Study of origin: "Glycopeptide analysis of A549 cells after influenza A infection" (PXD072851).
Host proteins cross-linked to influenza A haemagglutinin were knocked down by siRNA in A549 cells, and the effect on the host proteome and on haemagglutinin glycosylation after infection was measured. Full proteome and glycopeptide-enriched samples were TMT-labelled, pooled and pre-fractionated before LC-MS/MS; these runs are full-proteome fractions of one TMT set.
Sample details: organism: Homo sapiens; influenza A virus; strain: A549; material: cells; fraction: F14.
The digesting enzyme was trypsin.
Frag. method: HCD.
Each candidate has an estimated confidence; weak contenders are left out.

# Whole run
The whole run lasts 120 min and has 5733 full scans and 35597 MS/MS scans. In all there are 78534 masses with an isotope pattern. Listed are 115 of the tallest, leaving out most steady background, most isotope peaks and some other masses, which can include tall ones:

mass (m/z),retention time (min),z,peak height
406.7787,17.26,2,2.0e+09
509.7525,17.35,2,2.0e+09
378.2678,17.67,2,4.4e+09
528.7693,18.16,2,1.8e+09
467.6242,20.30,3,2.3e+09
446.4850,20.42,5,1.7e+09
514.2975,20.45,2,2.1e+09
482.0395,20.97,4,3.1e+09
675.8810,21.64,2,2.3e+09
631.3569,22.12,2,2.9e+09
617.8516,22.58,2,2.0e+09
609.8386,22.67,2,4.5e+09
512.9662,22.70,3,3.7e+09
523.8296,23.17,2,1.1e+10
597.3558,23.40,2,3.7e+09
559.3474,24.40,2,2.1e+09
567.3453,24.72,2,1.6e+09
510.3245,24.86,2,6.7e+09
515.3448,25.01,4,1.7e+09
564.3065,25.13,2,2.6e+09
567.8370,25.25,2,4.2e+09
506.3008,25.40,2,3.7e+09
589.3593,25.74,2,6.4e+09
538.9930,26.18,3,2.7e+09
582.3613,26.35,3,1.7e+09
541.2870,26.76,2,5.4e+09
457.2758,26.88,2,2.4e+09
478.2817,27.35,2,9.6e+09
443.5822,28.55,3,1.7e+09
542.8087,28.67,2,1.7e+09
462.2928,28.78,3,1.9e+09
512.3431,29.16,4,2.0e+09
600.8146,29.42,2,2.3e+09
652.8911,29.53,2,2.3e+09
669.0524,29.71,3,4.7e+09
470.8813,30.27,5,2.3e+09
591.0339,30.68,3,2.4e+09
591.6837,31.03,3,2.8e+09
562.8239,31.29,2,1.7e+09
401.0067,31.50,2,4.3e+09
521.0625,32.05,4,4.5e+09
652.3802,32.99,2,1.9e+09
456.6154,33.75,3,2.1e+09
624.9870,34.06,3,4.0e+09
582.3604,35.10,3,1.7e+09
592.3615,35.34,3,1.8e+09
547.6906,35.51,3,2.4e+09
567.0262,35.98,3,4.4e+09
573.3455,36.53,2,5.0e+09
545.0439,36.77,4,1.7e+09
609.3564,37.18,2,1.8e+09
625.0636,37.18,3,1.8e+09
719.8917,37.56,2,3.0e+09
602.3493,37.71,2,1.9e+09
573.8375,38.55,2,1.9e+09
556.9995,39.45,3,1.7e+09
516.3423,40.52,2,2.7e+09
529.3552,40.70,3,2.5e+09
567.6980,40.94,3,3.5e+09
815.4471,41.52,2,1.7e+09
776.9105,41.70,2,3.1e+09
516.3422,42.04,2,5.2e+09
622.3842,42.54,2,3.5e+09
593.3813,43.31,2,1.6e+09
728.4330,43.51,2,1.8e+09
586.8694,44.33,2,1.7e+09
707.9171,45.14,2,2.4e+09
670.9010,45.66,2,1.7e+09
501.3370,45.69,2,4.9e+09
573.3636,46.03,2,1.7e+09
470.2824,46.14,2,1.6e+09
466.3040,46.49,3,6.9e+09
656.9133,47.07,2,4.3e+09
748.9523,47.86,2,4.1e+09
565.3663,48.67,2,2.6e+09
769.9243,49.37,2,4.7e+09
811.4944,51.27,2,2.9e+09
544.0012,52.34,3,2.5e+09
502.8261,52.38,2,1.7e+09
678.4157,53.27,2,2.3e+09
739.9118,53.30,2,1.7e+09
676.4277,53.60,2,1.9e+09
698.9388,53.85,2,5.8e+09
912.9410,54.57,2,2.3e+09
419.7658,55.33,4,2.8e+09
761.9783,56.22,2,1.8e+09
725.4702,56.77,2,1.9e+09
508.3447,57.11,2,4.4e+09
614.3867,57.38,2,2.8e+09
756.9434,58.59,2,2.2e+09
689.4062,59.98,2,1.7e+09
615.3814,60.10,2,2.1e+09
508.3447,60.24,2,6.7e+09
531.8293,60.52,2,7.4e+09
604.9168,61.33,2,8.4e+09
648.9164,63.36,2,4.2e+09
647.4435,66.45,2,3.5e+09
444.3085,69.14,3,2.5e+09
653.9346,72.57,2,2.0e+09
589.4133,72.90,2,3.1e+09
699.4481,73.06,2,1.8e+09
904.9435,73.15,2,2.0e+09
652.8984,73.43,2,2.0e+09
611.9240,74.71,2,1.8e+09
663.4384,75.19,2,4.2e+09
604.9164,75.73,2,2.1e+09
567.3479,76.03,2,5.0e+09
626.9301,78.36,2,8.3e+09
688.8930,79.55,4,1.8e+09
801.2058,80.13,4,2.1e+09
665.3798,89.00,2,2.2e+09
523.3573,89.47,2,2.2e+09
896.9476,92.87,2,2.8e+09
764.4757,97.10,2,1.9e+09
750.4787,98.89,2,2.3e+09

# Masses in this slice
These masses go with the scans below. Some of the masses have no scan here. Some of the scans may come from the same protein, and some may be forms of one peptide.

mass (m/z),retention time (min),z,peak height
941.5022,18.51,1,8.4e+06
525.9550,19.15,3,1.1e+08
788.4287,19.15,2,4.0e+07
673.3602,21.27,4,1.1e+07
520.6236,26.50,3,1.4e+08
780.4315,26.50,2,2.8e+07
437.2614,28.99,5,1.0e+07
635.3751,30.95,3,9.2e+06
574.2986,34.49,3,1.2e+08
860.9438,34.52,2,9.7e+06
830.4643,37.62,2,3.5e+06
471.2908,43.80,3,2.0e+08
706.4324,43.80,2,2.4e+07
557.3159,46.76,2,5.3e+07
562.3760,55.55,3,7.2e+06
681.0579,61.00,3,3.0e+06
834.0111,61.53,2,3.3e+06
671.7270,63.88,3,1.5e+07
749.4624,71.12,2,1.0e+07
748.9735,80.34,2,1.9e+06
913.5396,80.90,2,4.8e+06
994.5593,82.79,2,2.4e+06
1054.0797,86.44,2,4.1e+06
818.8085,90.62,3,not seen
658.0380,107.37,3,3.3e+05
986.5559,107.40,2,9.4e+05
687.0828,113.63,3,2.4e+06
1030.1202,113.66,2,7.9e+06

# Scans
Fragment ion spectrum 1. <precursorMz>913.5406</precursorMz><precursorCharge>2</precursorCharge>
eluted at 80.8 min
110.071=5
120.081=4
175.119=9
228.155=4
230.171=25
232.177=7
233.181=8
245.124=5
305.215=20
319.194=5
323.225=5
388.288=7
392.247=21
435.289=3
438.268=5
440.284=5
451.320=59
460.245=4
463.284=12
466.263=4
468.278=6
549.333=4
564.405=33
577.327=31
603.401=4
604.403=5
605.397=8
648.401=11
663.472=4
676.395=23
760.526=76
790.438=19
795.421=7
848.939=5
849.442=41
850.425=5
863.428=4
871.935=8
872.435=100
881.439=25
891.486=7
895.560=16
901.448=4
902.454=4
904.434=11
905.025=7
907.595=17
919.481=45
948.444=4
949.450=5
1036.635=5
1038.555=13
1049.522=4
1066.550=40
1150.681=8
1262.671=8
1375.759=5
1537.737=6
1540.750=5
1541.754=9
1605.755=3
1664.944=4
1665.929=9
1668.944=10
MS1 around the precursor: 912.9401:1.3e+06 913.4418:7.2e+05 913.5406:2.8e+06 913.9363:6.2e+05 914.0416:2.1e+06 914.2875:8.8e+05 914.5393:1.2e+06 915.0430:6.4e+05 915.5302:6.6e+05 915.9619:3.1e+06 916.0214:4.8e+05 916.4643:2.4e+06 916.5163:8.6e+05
Candidate: [TMTpro]-SANVNEFPVLK[TMTpro] [99%]
From: Exportin-2 (CSE1L, P55060)
Ions assigned: 120.081 = immonium F, 305.215 = intact tag, 392.247 = b(1), 435.289 = a(2), 451.320 = y(1), 463.284 = b(2), 549.333 = a(3), 564.405 = y(2), 577.327 = b(3), 648.401 = a(4), 663.472 = y(3), 676.395 = b(4), 760.526 = y(4), 790.438 = b(5), 891.486 = a(6), 902.454 = b(6)-NH3, 905.025 = parent-NH3 2+, 907.595 = y(5), 919.481 = b(6), 1036.635 = y(6), 1038.555 = a(7), 1049.522 = b(7)-NH3, 1066.550 = b(7), 1150.681 = y(7), 1262.671 = b(9), 1375.759 = b(10)

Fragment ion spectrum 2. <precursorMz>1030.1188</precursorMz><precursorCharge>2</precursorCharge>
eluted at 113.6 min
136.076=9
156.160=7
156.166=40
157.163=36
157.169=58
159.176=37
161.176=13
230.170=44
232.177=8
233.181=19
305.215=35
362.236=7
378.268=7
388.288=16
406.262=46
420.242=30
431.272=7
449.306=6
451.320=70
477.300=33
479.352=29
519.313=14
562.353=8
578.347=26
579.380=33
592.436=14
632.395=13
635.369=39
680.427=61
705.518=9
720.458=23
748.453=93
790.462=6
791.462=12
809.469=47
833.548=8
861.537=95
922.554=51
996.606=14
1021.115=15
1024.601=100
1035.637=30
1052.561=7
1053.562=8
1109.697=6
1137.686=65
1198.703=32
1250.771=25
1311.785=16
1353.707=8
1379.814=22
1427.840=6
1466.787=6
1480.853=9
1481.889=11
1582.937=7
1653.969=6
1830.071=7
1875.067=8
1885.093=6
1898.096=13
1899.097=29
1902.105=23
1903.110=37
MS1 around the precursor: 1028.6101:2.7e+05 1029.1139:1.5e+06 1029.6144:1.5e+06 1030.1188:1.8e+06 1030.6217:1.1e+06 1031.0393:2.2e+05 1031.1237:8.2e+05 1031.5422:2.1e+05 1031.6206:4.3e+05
Candidate: [TMTpro]-TATGLLYIIETQK[TMTpro] [99%]
From: Intermembrane lipid transfer protein VPS13A (VPS13A, Q96RL7)
Ions assigned: 136.076 = immonium Y, 305.215 = intact tag, 378.268 = a(1), 406.262 = b(1), 449.306 = a(2), 451.320 = y(1), 477.300 = b(2), 562.353 = y(2)-NH3, 578.347 = b(3), 579.380 = y(2), 635.369 = b(4), 680.427 = y(3), 720.458 = a(5), 748.453 = b(5), 791.462 = y(4)-H2O, 809.469 = y(4), 833.548 = a(6), 861.537 = b(6), 922.554 = y(5), 996.606 = a(7), 1021.115 = parent-H2O 2+, 1024.601 = b(7), 1035.637 = y(6), 1109.697 = a(8), 1137.686 = b(8), 1198.703 = y(7), 1250.771 = b(9), 1311.785 = y(8), 1379.814 = b(10), 1480.853 = b(11), 1481.889 = y(10), 1582.937 = y(11), 1653.969 = y(12)

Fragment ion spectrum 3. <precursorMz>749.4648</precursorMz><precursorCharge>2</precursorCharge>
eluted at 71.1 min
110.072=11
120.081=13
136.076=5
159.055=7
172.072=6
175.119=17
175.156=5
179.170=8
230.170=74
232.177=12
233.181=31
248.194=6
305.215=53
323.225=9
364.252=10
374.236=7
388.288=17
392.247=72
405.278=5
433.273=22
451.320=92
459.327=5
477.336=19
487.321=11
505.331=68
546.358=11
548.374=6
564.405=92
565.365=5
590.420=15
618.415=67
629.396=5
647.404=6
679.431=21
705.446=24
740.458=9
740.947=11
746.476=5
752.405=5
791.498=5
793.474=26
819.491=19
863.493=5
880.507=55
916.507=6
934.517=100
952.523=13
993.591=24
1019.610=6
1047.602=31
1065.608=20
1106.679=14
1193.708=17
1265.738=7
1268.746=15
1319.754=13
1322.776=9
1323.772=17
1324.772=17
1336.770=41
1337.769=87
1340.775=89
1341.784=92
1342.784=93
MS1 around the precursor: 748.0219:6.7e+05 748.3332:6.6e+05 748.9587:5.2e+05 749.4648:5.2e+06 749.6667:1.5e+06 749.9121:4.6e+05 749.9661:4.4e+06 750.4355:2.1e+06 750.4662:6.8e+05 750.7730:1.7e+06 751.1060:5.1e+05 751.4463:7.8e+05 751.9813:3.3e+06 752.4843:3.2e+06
Candidate: [TMTpro]-SLLSNDLK[TMTpro] [99%]
From: Gamma-interferon-inducible protein 16 (IFI16, Q16666) (or a close relative)
Ions assigned: 305.215 = intact tag, 364.252 = a(1), 392.247 = b(1), 451.320 = y(1), 477.336 = a(2), 487.321 = b(2)-H2O, 505.331 = b(2), 564.405 = y(2), 590.420 = a(3), 618.415 = b(3), 679.431 = y(3), 705.446 = b(4), 740.458 = parent-H2O 2+, 740.947 = parent-NH3 2+, 791.498 = a(5), 793.474 = y(4), 819.491 = b(5), 880.507 = y(5), 916.507 = b(6)-H2O, 934.517 = b(6), 993.591 = y(6), 1019.610 = a(7), 1047.602 = b(7), 1106.679 = y(7)

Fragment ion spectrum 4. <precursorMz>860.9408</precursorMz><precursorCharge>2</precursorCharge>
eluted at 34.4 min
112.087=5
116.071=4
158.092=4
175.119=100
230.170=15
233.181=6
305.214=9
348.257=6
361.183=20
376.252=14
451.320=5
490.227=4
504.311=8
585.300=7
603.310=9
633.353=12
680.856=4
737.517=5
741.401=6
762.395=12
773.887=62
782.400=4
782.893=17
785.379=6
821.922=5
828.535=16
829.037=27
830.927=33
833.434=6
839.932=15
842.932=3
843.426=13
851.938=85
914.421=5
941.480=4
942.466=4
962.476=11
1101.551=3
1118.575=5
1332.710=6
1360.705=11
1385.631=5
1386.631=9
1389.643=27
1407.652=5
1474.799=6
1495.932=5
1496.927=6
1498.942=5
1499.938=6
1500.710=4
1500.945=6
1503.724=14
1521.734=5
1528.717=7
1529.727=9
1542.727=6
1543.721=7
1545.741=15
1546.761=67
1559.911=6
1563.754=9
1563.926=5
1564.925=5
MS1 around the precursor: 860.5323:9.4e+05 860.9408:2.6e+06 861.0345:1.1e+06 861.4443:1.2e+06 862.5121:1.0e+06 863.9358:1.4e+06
Candidate: [TMTpro]-AQEEAERLEADR [99%]
From: Ezrin (EZR, P15311)
Ions assigned: 112.087 = immonium R-NH3, 158.092 = y(1)-NH3, 175.119 = y(1), 305.214 = intact tag, 348.257 = a(1), 361.183 = y(3), 376.252 = b(1), 490.227 = y(4), 504.311 = b(2), 585.300 = y(5)-H2O, 603.310 = y(5), 633.353 = b(3), 680.856 = b(9) 2+, 741.401 = y(6)-H2O, 762.395 = b(4), 773.887 = b(11) 2+, 833.434 = b(5), 851.938 = parent-H2O 2+, 941.480 = y(8)-H2O, 942.466 = y(8)-NH3, 962.476 = b(6), 1101.551 = b(7)-NH3, 1118.575 = b(7), 1332.710 = a(9), 1360.705 = b(9), 1546.761 = b(11)

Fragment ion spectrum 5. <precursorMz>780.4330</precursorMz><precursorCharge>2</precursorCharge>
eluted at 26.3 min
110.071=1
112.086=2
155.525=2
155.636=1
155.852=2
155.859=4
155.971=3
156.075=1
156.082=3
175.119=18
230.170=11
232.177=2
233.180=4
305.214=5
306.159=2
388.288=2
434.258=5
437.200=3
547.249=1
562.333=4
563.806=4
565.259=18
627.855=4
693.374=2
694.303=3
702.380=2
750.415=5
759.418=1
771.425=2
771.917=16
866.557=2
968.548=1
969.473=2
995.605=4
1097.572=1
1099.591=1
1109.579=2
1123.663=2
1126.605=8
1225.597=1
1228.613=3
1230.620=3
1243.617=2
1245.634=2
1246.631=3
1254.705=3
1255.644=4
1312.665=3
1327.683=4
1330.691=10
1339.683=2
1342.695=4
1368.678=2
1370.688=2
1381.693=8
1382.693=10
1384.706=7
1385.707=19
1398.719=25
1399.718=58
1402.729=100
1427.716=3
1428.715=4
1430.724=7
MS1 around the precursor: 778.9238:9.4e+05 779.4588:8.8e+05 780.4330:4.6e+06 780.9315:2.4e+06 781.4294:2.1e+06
Candidate: [TMTpro]-EK[TMTpro]EQMMR [99%]
From: Ezrin (EZR, P15311)
Ions assigned: 112.086 = immonium R-NH3, 175.119 = y(1), 305.214 = intact tag, 306.159 = y(2), 434.258 = b(1), 437.200 = y(3), 547.249 = y(4)-H2O, 562.333 = b(4) 2+, 563.806 = y(6) 2+, 565.259 = y(4), 627.855 = b(5) 2+, 693.374 = b(6) 2+, 694.303 = y(5), 771.425 = parent-H2O 2+, 771.917 = parent-NH3 2+, 866.557 = b(2), 995.605 = b(3), 1109.579 = y(6)-NH3, 1123.663 = b(4), 1126.605 = y(6), 1254.705 = b(5)

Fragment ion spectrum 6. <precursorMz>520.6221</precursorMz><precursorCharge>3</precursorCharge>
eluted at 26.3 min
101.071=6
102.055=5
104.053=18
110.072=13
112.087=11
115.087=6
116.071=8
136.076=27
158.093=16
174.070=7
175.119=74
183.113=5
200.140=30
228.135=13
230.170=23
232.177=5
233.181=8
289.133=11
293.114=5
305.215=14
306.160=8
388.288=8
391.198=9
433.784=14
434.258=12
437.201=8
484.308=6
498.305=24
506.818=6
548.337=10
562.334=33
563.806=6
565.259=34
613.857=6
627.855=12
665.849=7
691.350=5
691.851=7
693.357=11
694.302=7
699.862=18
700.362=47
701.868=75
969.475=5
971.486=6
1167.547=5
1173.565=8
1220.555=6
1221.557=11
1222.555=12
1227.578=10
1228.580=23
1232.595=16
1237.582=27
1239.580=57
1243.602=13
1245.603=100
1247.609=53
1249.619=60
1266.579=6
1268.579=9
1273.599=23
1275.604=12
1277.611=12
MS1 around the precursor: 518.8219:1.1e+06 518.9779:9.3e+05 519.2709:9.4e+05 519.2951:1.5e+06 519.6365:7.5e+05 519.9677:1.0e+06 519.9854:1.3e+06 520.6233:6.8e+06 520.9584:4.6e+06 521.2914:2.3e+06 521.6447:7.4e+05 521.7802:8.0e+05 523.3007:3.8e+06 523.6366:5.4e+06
Same neutral mass as scan 5, at another charge and at about the same time. Recurring here: scan 5's b(4) 2+, b(5) 2+, y(1), y(2), y(3), y(4), y(5) and y(6) 2+.
Candidate: [TMTpro]-EK[TMTpro]EQMMR [99%]
From: Ezrin (EZR, P15311)
Ions assigned: 101.071 = immonium Q, 102.055 = immonium E, 104.053 = immonium M, 112.087 = immonium R-NH3, 158.093 = y(1)-NH3, 175.119 = y(1), 289.133 = y(2)-NH3, 305.215 = intact tag, 306.160 = y(2), 433.784 = b(2) 2+, 434.258 = b(1), 437.201 = y(3), 498.305 = b(3) 2+, 562.334 = b(4) 2+, 563.806 = y(6) 2+, 565.259 = y(4), 627.855 = b(5) 2+, 694.302 = y(5)

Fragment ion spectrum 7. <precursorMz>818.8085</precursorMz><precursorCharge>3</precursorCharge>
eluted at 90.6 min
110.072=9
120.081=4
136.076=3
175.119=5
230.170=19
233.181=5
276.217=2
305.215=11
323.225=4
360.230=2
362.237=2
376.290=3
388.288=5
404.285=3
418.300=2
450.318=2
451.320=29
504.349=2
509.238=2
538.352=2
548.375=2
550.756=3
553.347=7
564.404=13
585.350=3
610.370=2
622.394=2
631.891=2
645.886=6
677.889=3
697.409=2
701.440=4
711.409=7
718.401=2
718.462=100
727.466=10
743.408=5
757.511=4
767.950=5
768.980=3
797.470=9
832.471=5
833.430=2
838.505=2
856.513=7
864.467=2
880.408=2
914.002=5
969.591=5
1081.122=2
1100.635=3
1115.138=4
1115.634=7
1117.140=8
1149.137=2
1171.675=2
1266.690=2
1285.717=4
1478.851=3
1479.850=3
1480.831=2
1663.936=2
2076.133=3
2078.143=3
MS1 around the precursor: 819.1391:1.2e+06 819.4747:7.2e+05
Candidate: [TMTpro]-GM[Oxidation]LK[TMTpro]DNAMLEYLK[TMTpro] [90%]
From: Ezrin (EZR, P15311)
Ions assigned: 136.076 = immonium Y, 305.215 = intact tag, 362.237 = b(1), 451.320 = y(1), 564.404 = y(2), 585.350 = b(5) 2+, 677.889 = b(7) 2+, 727.466 = y(3), 743.408 = b(8) 2+, 797.470 = parent-CH4SO 3+, 838.505 = y(4)-H2O, 856.513 = y(4), 864.467 = b(10) 2+, 969.591 = y(5), 1100.635 = y(6), 1171.675 = y(7), 1266.690 = b(6)-NH3, 1285.717 = y(8), 1663.936 = b(10)-CH4SO, 2076.133 = y(12)-NH3

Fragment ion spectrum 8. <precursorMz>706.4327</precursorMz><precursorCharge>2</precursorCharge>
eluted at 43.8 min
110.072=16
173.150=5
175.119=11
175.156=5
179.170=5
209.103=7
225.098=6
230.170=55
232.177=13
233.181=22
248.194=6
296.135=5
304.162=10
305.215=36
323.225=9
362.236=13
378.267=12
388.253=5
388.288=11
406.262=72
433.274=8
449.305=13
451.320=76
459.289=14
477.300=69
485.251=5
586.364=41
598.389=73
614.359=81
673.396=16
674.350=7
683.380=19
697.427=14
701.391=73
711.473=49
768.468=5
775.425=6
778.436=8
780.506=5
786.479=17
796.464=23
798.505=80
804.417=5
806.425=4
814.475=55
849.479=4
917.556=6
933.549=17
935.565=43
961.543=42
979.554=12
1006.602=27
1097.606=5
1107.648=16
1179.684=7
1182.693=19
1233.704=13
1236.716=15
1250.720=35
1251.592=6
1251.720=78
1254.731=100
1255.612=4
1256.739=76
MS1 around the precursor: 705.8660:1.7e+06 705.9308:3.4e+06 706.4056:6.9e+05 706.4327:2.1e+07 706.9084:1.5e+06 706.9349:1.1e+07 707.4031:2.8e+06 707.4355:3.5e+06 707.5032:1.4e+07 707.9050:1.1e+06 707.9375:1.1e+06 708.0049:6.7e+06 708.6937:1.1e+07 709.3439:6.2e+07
Candidate: [TMTpro]-TAHSLFK[TMTpro] [99%]
From: Exportin-2 (CSE1L, P55060)
Ions assigned: 110.072 = immonium H, 209.103 = int(AH), 225.098 = int(HS), 296.135 = int(AHS), 305.215 = intact tag, 378.267 = a(1), 406.262 = b(1), 449.305 = a(2), 451.320 = y(1), 459.289 = b(2)-H2O, 477.300 = b(2), 485.251 = int(HSLF), 586.364 = a(3), 598.389 = y(2), 614.359 = b(3), 673.396 = a(4), 683.380 = b(4)-H2O, 697.427 = parent-H2O 2+, 701.391 = b(4), 711.473 = y(3), 786.479 = a(5), 796.464 = b(5)-H2O, 798.505 = y(4), 814.475 = b(5), 917.556 = y(5)-H2O, 933.549 = a(6), 935.565 = y(5), 961.543 = b(6), 1006.602 = y(6)

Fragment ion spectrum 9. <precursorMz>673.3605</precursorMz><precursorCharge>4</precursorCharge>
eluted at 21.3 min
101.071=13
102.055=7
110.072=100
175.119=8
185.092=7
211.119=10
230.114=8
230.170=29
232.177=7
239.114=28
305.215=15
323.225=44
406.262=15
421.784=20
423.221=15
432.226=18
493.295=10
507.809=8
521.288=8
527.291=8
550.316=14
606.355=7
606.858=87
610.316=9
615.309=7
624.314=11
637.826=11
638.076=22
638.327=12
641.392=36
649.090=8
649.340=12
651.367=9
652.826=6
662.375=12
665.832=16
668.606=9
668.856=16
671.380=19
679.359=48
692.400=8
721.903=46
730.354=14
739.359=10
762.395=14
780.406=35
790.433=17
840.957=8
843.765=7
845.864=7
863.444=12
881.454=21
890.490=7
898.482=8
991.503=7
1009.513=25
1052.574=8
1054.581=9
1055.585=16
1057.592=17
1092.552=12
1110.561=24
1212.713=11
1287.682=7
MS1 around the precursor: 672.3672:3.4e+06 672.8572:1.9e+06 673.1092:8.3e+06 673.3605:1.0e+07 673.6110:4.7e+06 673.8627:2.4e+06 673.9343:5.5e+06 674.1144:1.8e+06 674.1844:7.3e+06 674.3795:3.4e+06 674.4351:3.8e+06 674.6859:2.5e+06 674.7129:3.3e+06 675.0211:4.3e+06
Candidate: unassigned

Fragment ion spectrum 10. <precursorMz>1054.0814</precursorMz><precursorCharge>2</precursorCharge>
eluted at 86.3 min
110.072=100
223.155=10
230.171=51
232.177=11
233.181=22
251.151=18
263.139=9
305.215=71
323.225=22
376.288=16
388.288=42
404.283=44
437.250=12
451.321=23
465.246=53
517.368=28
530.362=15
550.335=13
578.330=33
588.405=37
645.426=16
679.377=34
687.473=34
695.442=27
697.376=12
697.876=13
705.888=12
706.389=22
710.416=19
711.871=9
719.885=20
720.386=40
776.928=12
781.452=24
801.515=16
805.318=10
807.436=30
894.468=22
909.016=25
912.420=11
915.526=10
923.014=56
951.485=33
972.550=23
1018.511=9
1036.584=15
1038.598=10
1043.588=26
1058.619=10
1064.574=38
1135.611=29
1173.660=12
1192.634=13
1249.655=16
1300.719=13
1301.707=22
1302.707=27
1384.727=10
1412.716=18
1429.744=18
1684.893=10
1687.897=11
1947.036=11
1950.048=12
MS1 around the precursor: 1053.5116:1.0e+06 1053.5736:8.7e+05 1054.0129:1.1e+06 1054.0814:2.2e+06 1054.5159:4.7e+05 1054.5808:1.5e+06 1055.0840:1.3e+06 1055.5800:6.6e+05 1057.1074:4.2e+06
Candidate: [TMTpro]-C[Carbamidomethyl]LTQSGIAGGYK[TMTpro]PF [99%]
From: Sorcin (SRI, P30626)
Ions assigned: 263.139 = y(2), 305.215 = intact tag, 437.250 = a(1), 465.246 = b(1), 550.335 = a(2), 578.330 = b(2), 679.377 = b(3), 695.442 = y(3), 705.888 = y(11)-H2O 2+, 710.416 = int(GGYK[TMTpro]), 807.436 = b(4), 894.468 = b(5), 915.526 = y(5), 923.014 = b(12) 2+, 951.485 = b(6), 972.550 = y(6), 1036.584 = a(7), 1043.588 = y(7), 1064.574 = b(7), 1135.611 = b(8), 1192.634 = b(9), 1249.655 = b(10), 1300.719 = y(10), 1384.727 = a(11), 1412.716 = b(11)

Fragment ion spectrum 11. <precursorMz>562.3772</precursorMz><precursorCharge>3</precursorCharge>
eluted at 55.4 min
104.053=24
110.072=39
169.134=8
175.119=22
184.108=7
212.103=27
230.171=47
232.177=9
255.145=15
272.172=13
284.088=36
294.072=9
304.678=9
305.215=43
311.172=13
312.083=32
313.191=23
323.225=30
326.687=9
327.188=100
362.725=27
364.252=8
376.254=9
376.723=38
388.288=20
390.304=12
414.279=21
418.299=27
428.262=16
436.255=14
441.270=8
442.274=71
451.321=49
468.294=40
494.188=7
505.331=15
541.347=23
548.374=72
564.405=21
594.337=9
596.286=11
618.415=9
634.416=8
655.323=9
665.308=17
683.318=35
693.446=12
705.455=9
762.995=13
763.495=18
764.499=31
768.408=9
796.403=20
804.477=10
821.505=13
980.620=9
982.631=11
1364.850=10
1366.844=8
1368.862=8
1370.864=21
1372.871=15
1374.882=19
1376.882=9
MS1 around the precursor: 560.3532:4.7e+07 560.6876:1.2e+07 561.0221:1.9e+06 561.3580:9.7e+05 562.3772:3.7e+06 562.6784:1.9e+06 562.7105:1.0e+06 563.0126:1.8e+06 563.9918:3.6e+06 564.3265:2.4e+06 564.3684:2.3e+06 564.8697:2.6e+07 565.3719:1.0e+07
Candidate: [TMTpro]-LSLSK[TMTpro]PK[TMTpro] [90%]
From: RecQ-like DNA helicase BLM (BLM, P54132)
Ions assigned: 305.215 = intact tag, 390.304 = a(1), 418.299 = b(1), 451.321 = y(1), 505.331 = b(2), 548.374 = y(2), 618.415 = b(3), 634.416 = y(6) 2+, 705.455 = b(4)

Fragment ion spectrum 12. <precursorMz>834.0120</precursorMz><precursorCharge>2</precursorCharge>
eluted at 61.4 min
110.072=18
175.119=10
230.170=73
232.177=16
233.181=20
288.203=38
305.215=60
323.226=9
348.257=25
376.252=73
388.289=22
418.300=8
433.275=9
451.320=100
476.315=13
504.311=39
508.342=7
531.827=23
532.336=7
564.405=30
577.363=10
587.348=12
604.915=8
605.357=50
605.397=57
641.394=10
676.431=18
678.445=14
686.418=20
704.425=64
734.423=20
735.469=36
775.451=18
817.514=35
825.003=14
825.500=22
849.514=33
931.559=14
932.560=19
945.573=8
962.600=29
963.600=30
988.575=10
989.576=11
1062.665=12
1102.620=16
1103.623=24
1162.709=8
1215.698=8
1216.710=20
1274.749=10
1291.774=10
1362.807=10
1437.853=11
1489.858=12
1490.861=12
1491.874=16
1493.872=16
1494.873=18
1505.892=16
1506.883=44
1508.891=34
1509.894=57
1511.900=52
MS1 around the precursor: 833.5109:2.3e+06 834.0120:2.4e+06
Candidate: [TMTpro]-AQTVLNGNLK[TMTpro] with an M+1 precursor [99%]
From: RecQ-like DNA helicase BLM (BLM, P54132)
Ions assigned: 305.215 = intact tag, 348.257 = a(1), 376.252 = b(1), 451.320 = y(1), 476.315 = a(2), 504.311 = b(2), 564.405 = y(2), 577.363 = a(3), 587.348 = b(3)-H2O, 605.357 = b(3), 676.431 = a(4), 678.445 = y(3), 686.418 = b(4)-H2O, 704.425 = b(4), 735.469 = y(4), 817.514 = b(5), 825.003 = parent-NH3 2+, 825.500 = parent-NH3 2+ isotope, 849.514 = y(5), 931.559 = b(6), 932.560 = b(6) isotope, 945.573 = y(6)-NH3, 962.600 = y(6), 963.600 = y(6) isotope, 988.575 = b(7), 989.576 = b(7) isotope, 1102.620 = b(8), 1103.623 = b(8) isotope, 1162.709 = y(8), 1215.698 = b(9), 1216.710 = b(9) isotope

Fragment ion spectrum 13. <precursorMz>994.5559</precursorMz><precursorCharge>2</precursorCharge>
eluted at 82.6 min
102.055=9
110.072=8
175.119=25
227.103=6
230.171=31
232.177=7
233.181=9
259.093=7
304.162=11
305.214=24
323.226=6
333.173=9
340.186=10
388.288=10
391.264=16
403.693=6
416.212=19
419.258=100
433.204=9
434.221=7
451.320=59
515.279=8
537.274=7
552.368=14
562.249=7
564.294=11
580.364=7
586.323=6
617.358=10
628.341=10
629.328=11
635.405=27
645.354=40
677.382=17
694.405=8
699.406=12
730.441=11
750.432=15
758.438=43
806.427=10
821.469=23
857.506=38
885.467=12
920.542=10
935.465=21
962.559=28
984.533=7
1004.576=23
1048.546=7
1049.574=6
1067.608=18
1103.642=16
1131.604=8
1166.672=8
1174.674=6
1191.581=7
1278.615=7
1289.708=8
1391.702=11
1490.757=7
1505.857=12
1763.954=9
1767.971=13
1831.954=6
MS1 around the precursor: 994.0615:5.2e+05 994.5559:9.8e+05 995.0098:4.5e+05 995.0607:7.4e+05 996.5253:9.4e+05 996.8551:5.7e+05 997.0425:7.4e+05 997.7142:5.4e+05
Candidate: [TMTpro]-NPEIVFVADM[Oxidation]TK[TMTpro] [99%]
From: Intermembrane lipid transfer protein VPS13A (VPS13A, Q96RL7)
Ions assigned: 102.055 = immonium E, 227.103 = int(PE), 305.214 = intact tag, 340.186 = int(PEI), 391.264 = a(1), 419.258 = b(1), 451.320 = y(1), 552.368 = y(2), 586.323 = int(PEIVF), 617.358 = a(3), 635.405 = y(3)-CH4SO, 645.354 = b(3), 699.406 = y(3), 730.441 = a(4), 750.432 = y(4)-CH4SO, 758.438 = b(4), 821.469 = y(5)-CH4SO, 857.506 = b(5), 885.467 = y(5), 920.542 = y(6)-CH4SO, 962.559 = parent-CH4SO 2+, 984.533 = y(6), 1004.576 = b(6), 1067.608 = y(7)-CH4SO, 1103.642 = b(7), 1131.604 = y(7), 1166.672 = y(8)-CH4SO, 1174.674 = b(8), 1289.708 = b(9), 1505.857 = y(11)-CH4SO

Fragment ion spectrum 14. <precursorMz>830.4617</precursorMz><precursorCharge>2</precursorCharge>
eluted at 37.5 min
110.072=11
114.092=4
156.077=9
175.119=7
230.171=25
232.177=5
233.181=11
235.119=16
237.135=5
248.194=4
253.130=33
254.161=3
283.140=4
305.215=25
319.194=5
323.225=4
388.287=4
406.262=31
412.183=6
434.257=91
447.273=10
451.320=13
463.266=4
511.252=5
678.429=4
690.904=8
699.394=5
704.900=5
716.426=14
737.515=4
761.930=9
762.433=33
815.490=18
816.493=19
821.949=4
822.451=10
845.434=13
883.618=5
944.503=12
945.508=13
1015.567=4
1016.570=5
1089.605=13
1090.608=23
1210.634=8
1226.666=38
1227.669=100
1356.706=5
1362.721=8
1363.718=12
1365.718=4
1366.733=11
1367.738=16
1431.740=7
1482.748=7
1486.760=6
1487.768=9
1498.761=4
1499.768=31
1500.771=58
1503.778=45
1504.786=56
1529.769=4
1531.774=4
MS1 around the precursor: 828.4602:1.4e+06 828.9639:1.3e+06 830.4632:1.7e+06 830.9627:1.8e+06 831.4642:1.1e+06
Candidate: [TMTpro]-EPNAEVPRPIPH [99%]
From: OCIA domain-containing protein 1 (OCIAD1, Q9NX40)
Ions assigned: 110.072 = immonium H, 156.077 = y(1), 235.119 = y(2)-H2O, 253.130 = y(2), 283.140 = int(PNA), 305.215 = intact tag, 406.262 = a(1), 412.183 = int(PNAE), 434.257 = b(1), 463.266 = y(4), 511.252 = int(PNAEV), 699.394 = y(6)-NH3, 716.426 = y(6), 815.490 = y(7), 816.493 = y(7) isotope, 821.949 = parent-NH3 2+, 845.434 = b(5), 944.503 = b(6), 945.508 = b(6) isotope, 1015.567 = y(9), 1226.666 = y(11)

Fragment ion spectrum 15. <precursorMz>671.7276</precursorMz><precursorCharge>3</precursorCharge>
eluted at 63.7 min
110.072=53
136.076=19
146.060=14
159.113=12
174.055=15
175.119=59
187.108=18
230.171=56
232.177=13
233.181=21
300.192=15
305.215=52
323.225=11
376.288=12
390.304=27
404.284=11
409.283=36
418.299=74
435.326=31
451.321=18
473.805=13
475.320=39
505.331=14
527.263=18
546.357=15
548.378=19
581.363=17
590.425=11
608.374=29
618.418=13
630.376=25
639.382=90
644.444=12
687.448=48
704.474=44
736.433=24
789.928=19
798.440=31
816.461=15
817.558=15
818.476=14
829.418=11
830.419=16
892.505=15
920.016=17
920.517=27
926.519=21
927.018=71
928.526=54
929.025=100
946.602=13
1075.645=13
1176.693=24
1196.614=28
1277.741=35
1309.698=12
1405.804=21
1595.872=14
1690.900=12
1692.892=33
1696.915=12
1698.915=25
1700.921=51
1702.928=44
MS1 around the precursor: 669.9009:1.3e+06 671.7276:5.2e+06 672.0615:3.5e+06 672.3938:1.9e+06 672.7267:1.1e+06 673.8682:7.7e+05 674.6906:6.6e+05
Candidate: [TMTpro]-LW[Trp->Kynurenin]QTTEEIPK[TMTpro]R [90%]
From: Large ribosomal subunit protein mL37 (MRPL37, Q9BZE1)
Ions assigned: 175.119 = y(1), 305.215 = intact tag, 390.304 = a(1), 409.283 = y(4) 2+, 418.299 = b(1), 473.805 = y(5) 2+, 608.374 = b(2), 687.448 = y(3)-NH3, 704.474 = y(3), 736.433 = b(3), 789.928 = y(10)-NH3 2+, 798.440 = y(10) 2+, 817.558 = y(4), 920.517 = b(5)-H2O, 946.602 = y(5), 1075.645 = y(6), 1176.693 = y(7), 1196.614 = b(7), 1277.741 = y(8), 1309.698 = b(8), 1405.804 = y(9), 1595.872 = y(10)

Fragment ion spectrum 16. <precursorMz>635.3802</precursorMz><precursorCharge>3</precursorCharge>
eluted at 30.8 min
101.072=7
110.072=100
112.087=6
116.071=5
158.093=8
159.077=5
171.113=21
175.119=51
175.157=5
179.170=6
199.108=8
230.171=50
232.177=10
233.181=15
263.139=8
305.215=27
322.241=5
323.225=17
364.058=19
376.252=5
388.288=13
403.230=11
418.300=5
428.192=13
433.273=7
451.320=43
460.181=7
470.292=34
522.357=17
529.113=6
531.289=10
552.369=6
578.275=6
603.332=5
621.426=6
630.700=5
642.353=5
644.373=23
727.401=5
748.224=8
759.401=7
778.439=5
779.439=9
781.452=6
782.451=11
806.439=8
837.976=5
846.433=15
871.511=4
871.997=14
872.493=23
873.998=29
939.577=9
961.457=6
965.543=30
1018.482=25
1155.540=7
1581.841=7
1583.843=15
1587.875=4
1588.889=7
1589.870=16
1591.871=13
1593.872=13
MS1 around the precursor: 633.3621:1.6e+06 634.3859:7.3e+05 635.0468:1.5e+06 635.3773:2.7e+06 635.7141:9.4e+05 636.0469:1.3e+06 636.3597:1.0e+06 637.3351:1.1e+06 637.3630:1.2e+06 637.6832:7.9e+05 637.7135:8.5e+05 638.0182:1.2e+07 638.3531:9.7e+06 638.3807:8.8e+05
Candidate: [TMTpro]-SK[TMTpro]DPSC[Carbamidomethyl]VAK[TMTpro] [45%]; or none of these [55%]
From: Beta-alanine-activating enzyme (AASDH, Q4L235), if the peptide is right
Ions assigned: 305.215 = intact tag, 451.320 = y(1), 470.292 = b(3) 2+, 522.357 = y(2), 621.426 = y(3), 642.353 = b(6) 2+, 727.401 = b(8) 2+, 781.452 = y(4), 939.577 = b(3), 965.543 = y(6)

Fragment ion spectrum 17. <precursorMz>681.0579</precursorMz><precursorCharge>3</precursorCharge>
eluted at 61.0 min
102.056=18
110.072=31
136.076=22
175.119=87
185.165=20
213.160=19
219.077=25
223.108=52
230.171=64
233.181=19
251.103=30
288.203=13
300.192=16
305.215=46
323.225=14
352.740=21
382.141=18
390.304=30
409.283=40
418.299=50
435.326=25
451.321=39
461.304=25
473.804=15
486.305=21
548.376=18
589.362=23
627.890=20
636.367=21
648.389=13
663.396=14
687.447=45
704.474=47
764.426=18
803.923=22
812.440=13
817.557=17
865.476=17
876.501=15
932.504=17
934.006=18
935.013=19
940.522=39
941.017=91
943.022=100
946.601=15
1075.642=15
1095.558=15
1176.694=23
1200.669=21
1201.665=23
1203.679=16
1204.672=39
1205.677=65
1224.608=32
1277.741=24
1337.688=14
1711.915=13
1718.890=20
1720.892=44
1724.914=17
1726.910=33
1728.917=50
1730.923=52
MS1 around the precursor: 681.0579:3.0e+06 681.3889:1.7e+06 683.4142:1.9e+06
Compared with scan 15, this peptide measures about 27.99 Da heavier. Shared peaks include that scan's y(3), y(4), y(4) 2+, y(5), y(5) 2+, y(6), y(7) and y(8). Moved by the same mass, divided by the ion's charge: scan 15's b(2) to 636.367, b(3) to 764.426, b(7) to 1224.608, b(8) to 1337.688, y(10) 2+ to 812.440.
Candidate: [TMTpro]-LW[Dioxidation]QTTEEIPK[TMTpro]R [90%]
From: Large ribosomal subunit protein mL37 (MRPL37, Q9BZE1)
Ions assigned: 102.056 = immonium E, 175.119 = y(1), 305.215 = intact tag, 352.740 = y(3) 2+, 390.304 = a(1), 409.283 = y(4) 2+, 418.299 = b(1), 473.804 = y(5) 2+, 636.367 = b(2), 687.447 = y(3)-NH3, 704.474 = y(3), 764.426 = b(3), 803.923 = y(10)-NH3 2+, 812.440 = y(10) 2+, 817.557 = y(4), 865.476 = b(4), 946.601 = y(5), 1075.642 = y(6), 1095.558 = b(6), 1176.694 = y(7), 1224.608 = b(7), 1277.741 = y(8), 1337.688 = b(8)

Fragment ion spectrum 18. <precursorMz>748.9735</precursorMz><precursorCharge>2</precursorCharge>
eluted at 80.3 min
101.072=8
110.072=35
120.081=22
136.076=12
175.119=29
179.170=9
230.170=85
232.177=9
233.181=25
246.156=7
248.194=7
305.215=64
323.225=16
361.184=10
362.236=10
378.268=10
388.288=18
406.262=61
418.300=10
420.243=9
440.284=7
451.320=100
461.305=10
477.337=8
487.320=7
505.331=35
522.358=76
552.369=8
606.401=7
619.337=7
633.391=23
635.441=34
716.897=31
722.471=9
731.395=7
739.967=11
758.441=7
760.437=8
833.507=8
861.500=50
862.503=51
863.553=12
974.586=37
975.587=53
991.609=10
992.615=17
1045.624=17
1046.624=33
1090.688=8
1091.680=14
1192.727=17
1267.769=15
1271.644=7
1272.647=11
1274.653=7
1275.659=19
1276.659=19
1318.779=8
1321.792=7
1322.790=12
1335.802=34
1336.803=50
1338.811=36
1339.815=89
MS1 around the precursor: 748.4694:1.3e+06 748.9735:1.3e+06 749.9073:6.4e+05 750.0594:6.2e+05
Candidate: [TMTpro]-TVPM[Oxidation]LLAK[TMTpro] [85%]; or [TMTpro]-TVQDLLAK[TMTpro] with an M+1 precursor [10%]
The fragments do not clearly separate these candidates.
From: Intermembrane lipid transfer protein VPS13A (VPS13A, Q96RL7)
Ions assigned for the first candidate: 305.215 = intact tag, 378.268 = a(1), 406.262 = b(1), 451.320 = y(1), 477.337 = a(2), 487.320 = b(2)-H2O, 505.331 = b(2), 522.358 = y(2), 635.441 = y(3), 739.967 = parent-H2O 2+, 862.503 = b(5), 975.587 = b(6), 992.615 = y(6), 1046.624 = b(7), 1091.680 = y(7)

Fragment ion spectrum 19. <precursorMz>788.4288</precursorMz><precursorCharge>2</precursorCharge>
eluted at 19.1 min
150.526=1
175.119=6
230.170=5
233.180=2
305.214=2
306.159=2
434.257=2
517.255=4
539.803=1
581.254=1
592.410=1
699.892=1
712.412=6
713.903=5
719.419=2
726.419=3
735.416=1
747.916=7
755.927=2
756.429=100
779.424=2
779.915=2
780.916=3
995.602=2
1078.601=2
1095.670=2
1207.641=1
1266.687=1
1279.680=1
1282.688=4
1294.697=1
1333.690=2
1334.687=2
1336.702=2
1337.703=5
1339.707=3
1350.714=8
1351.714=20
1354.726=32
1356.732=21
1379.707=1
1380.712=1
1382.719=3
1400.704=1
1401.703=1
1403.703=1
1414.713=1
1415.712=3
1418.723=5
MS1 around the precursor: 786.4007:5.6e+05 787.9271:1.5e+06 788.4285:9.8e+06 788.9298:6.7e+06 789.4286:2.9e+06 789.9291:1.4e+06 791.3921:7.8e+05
Against scan 5, the neutral mass is about 15.99 Da heavier. Recurring here: that scan's b(1), b(3), y(1) and y(2). Moved by the same mass: that scan's y(4) to 581.254.
Candidate: [TMTpro]-EK[TMTpro]EQM[Oxidation]MR [85%]; or none of these [15%]
From: Ezrin (EZR, P15311)
Ions assigned: 175.119 = y(1), 305.214 = intact tag, 306.159 = y(2), 434.257 = b(1), 517.255 = y(4)-CH4SO, 581.254 = y(4), 756.429 = parent-CH4SO 2+, 779.424 = parent-H2O 2+, 779.915 = parent-NH3 2+, 995.602 = b(3), 1078.601 = y(6)-CH4SO

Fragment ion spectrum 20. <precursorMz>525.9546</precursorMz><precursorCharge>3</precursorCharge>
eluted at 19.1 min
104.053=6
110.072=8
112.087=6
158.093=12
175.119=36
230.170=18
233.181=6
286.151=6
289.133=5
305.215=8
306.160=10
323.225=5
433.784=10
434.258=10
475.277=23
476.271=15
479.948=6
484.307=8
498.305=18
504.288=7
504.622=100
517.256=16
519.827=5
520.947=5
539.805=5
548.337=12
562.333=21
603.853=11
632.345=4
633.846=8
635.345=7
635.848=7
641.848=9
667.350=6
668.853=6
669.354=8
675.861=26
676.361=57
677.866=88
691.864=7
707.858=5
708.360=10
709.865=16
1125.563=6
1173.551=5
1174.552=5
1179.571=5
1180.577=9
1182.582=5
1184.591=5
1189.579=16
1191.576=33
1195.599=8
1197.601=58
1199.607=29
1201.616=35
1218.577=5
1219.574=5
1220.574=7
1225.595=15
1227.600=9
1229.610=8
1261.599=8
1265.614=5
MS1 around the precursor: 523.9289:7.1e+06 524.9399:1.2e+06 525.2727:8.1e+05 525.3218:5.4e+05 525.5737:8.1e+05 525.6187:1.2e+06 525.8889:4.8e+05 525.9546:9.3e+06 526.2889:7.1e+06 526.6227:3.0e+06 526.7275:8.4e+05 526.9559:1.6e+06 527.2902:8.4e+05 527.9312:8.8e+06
Same neutral mass as scan 19, in a different charge state and at about the same time. Shared peaks include that scan's b(1), y(1) and y(2).
Candidate: [TMTpro]-EK[TMTpro]EQM[Oxidation]MR [90%]
From: Ezrin (EZR, P15311)
Ions assigned: 104.053 = immonium M, 112.087 = immonium R-NH3, 158.093 = y(1)-NH3, 175.119 = y(1), 289.133 = y(2)-NH3, 305.215 = intact tag, 306.160 = y(2), 433.784 = b(2) 2+, 434.258 = b(1), 498.305 = b(3) 2+, 504.622 = parent-CH4SO 3+, 517.256 = y(4)-CH4SO, 562.333 = b(4) 2+, 635.848 = b(5) 2+, 1125.563 = y(6)-NH3

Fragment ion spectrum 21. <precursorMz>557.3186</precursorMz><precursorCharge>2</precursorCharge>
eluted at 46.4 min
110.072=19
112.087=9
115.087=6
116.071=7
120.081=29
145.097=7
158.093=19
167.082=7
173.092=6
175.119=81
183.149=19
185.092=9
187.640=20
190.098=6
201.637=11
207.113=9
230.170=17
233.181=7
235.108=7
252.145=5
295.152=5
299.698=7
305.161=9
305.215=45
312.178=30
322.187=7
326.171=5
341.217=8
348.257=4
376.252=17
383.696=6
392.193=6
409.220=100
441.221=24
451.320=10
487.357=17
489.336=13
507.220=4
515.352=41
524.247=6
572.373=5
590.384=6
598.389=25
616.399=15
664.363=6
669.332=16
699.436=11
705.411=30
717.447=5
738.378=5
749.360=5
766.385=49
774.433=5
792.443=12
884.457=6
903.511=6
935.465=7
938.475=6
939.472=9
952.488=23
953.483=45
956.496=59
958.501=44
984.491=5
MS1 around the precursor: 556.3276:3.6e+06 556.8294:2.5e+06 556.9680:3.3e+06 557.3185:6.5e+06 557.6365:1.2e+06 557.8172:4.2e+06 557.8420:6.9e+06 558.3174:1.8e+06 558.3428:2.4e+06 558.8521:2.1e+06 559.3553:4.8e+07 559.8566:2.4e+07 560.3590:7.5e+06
Candidate: [TMTpro]-ALTDSFR [90%]
From: Sorcin (SRI, P30626)
Ions assigned: 112.087 = immonium R-NH3, 120.081 = immonium F, 158.093 = y(1)-NH3, 175.119 = y(1), 305.161 = y(2)-NH3, 305.215 = intact tag, 322.187 = y(2), 348.257 = a(1), 376.252 = b(1), 392.193 = y(3)-NH3, 409.220 = y(3), 489.336 = b(2), 507.220 = y(4)-NH3, 524.247 = y(4), 572.373 = b(3)-H2O, 590.384 = b(3), 705.411 = b(4), 738.378 = y(6), 774.433 = b(5)-H2O, 792.443 = b(5)

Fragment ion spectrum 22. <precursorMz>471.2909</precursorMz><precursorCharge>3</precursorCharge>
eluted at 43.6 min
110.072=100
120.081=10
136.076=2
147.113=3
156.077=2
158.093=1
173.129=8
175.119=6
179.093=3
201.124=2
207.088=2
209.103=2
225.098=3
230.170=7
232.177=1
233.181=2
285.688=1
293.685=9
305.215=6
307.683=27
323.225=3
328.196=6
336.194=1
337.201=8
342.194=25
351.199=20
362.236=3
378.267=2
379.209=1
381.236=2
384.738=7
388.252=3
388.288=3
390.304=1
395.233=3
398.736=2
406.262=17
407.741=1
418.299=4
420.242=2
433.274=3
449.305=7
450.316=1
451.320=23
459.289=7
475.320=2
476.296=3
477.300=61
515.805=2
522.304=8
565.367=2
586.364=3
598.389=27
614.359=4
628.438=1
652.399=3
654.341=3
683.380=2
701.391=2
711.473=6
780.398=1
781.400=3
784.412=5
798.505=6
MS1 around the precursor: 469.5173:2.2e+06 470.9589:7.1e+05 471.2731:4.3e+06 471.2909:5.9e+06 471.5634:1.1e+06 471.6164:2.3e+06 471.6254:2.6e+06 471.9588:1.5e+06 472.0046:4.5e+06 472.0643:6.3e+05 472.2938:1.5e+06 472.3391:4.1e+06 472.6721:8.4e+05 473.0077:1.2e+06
The same neutral mass as scan 8, in a different charge state and at about the same time. Recurring here: scan 8's b(1), b(2), b(3), b(4), y(1), y(2), y(3) and y(4).
Candidate: [TMTpro]-TAHSLFK[TMTpro] [99%]
From: Exportin-2 (CSE1L, P55060)
Ions assigned: 110.072 = immonium H, 120.081 = immonium F, 173.129 = int(SL-CO), 201.124 = int(SL), 207.088 = int(HS-H2O), 209.103 = int(AH), 225.098 = int(HS), 305.215 = intact tag, 307.683 = b(3) 2+, 342.194 = b(4)-H2O 2+, 351.199 = b(4) 2+, 378.267 = a(1), 398.736 = b(5)-H2O 2+, 406.262 = b(1), 407.741 = b(5) 2+, 449.305 = a(2), 451.320 = y(1), 459.289 = b(2)-H2O, 477.300 = b(2), 586.364 = a(3), 598.389 = y(2), 614.359 = b(3), 683.380 = b(4)-H2O, 701.391 = b(4), 711.473 = y(3), 798.505 = y(4)

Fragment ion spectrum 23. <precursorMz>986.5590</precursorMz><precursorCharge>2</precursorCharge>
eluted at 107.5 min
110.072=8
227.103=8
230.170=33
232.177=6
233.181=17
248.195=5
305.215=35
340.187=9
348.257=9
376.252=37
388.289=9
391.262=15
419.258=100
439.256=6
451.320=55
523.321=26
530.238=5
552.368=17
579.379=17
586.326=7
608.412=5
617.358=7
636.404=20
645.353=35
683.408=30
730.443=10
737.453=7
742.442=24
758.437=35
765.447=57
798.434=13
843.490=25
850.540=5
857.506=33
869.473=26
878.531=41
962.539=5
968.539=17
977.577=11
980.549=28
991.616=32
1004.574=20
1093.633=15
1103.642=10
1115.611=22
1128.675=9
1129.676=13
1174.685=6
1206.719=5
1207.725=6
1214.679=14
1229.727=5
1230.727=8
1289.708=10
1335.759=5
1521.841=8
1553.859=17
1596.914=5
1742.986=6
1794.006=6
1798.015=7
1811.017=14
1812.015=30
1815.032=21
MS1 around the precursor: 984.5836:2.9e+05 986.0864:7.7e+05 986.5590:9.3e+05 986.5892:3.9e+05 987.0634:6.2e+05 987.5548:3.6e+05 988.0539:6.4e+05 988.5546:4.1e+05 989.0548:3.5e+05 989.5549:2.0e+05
Against scan 13, this peptide measures about 15.99 Da lighter. Shared peaks include that scan's b(4), b(5), b(6), b(7), b(8), b(9), y(1) and y(2). Shifted by that mass: that scan's y(3) to 683.408, y(5) to 869.473, y(6) to 968.539, y(7) to 1115.611.
Candidate: [TMTpro]-NPEIVFVADMTK[TMTpro] [99%]
From: Intermembrane lipid transfer protein VPS13A (VPS13A, Q96RL7)
Ions assigned: 227.103 = int(PE), 305.215 = intact tag, 340.187 = int(PEI), 391.262 = a(1), 419.258 = b(1), 439.256 = int(PEIV), 451.320 = y(1), 552.368 = y(2), 586.326 = int(PEIVF), 617.358 = a(3), 645.353 = b(3), 683.408 = y(3), 730.443 = a(4), 758.437 = b(4), 798.434 = y(4), 857.506 = b(5), 869.473 = y(5), 968.539 = y(6), 1004.574 = b(6), 1103.642 = b(7), 1115.611 = y(7), 1174.685 = b(8), 1214.679 = y(8), 1289.708 = b(9), 1553.859 = y(11)
Another precursor seems to contribute: [TMTpro]-AFLEILHTYQK[TMTpro], charge 2, m/z 986.09; its peaks: 523.321 = b(2), 579.379 = y(2), 636.404 = b(3), 742.442 = y(3), 765.447 = b(4), 843.490 = y(4), 878.531 = b(5), 980.549 = y(5), 991.616 = b(6), 1093.633 = y(6), 1128.675 = b(7), 1206.719 = y(7), 1229.727 = b(8), 1335.759 = y(8)

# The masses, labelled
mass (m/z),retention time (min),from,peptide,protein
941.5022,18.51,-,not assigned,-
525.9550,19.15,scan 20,[TMTpro]-EK[TMTpro]EQM[Oxidation]MR,EZR
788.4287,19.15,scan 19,[TMTpro]-EK[TMTpro]EQM[Oxidation]MR,EZR
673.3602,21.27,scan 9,not assigned,-
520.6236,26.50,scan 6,[TMTpro]-EK[TMTpro]EQMMR,EZR
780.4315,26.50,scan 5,[TMTpro]-EK[TMTpro]EQMMR,EZR
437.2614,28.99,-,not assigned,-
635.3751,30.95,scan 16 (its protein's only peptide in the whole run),[TMTpro]-SK[TMTpro]DPSC[Carbamidomethyl]VAK[TMTpro] (only a guess),"AASDH, if the peptide is right (rests on one peptide)"
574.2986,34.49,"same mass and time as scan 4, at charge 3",[TMTpro]-AQEEAERLEADR,EZR
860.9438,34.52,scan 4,[TMTpro]-AQEEAERLEADR,EZR
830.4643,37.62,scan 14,[TMTpro]-EPNAEVPRPIPH,OCIAD1
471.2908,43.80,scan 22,[TMTpro]-TAHSLFK[TMTpro],CSE1L
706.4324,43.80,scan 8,[TMTpro]-TAHSLFK[TMTpro],CSE1L
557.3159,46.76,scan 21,[TMTpro]-ALTDSFR,SRI
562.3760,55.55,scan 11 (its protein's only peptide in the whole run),[TMTpro]-LSLSK[TMTpro]PK[TMTpro],BLM (rests on one peptide)
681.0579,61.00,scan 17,[TMTpro]-LW[Dioxidation]QTTEEIPK[TMTpro]R,MRPL37
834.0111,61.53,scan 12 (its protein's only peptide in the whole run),[TMTpro]-AQTVLNGNLK[TMTpro] with an M+1 precursor,BLM (rests on one peptide)
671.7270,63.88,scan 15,[TMTpro]-LW[Trp->Kynurenin]QTTEEIPK[TMTpro]R,MRPL37
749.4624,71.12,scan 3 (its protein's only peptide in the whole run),[TMTpro]-SLLSNDLK[TMTpro],IFI16 (or a close relative) (rests on one peptide)
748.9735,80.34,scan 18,[TMTpro]-TVPM[Oxidation]LLAK[TMTpro],VPS13A
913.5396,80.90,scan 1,[TMTpro]-SANVNEFPVLK[TMTpro],CSE1L
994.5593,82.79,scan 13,[TMTpro]-NPEIVFVADM[Oxidation]TK[TMTpro],VPS13A
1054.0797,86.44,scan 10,[TMTpro]-C[Carbamidomethyl]LTQSGIAGGYK[TMTpro]PF,SRI
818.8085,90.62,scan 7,[TMTpro]-GM[Oxidation]LK[TMTpro]DNAMLEYLK[TMTpro],EZR
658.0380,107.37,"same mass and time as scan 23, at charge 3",[TMTpro]-NPEIVFVADMTK[TMTpro],VPS13A
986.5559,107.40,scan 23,[TMTpro]-NPEIVFVADMTK[TMTpro],VPS13A
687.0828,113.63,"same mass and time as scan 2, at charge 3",[TMTpro]-TATGLLYIIETQK[TMTpro],VPS13A
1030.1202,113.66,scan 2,[TMTpro]-TATGLLYIIETQK[TMTpro],VPS13A

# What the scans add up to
- Scans 1, 8 and 22: 2 peptides of Exportin-2 (CSE1L, P55060). These scans cover residues 152-158 and 471-481 of its 971 residues.
- Scans 2, 13, 18 and 23: 3 peptides of Intermembrane lipid transfer protein VPS13A (VPS13A, Q96RL7). These scans cover residues 631-643, 1560-1571 and 1741-1748 of its 3174 residues.
- Scans 4, 5, 6, 7, 19 and 20: 3 peptides of Ezrin (EZR, P15311). These scans cover residues 181-193, 336-342 and 382-393 of its 586 residues.
- Scans 10 and 21: 2 peptides of Sorcin (SRI, P30626). These scans cover residues 57-70 and 168-174 of its 198 residues.
- Scans 11 and 12: 2 peptides of RecQ-like DNA helicase BLM (BLM, P54132). These scans cover residues 25-31 and 1177-1186 of its 1417 residues.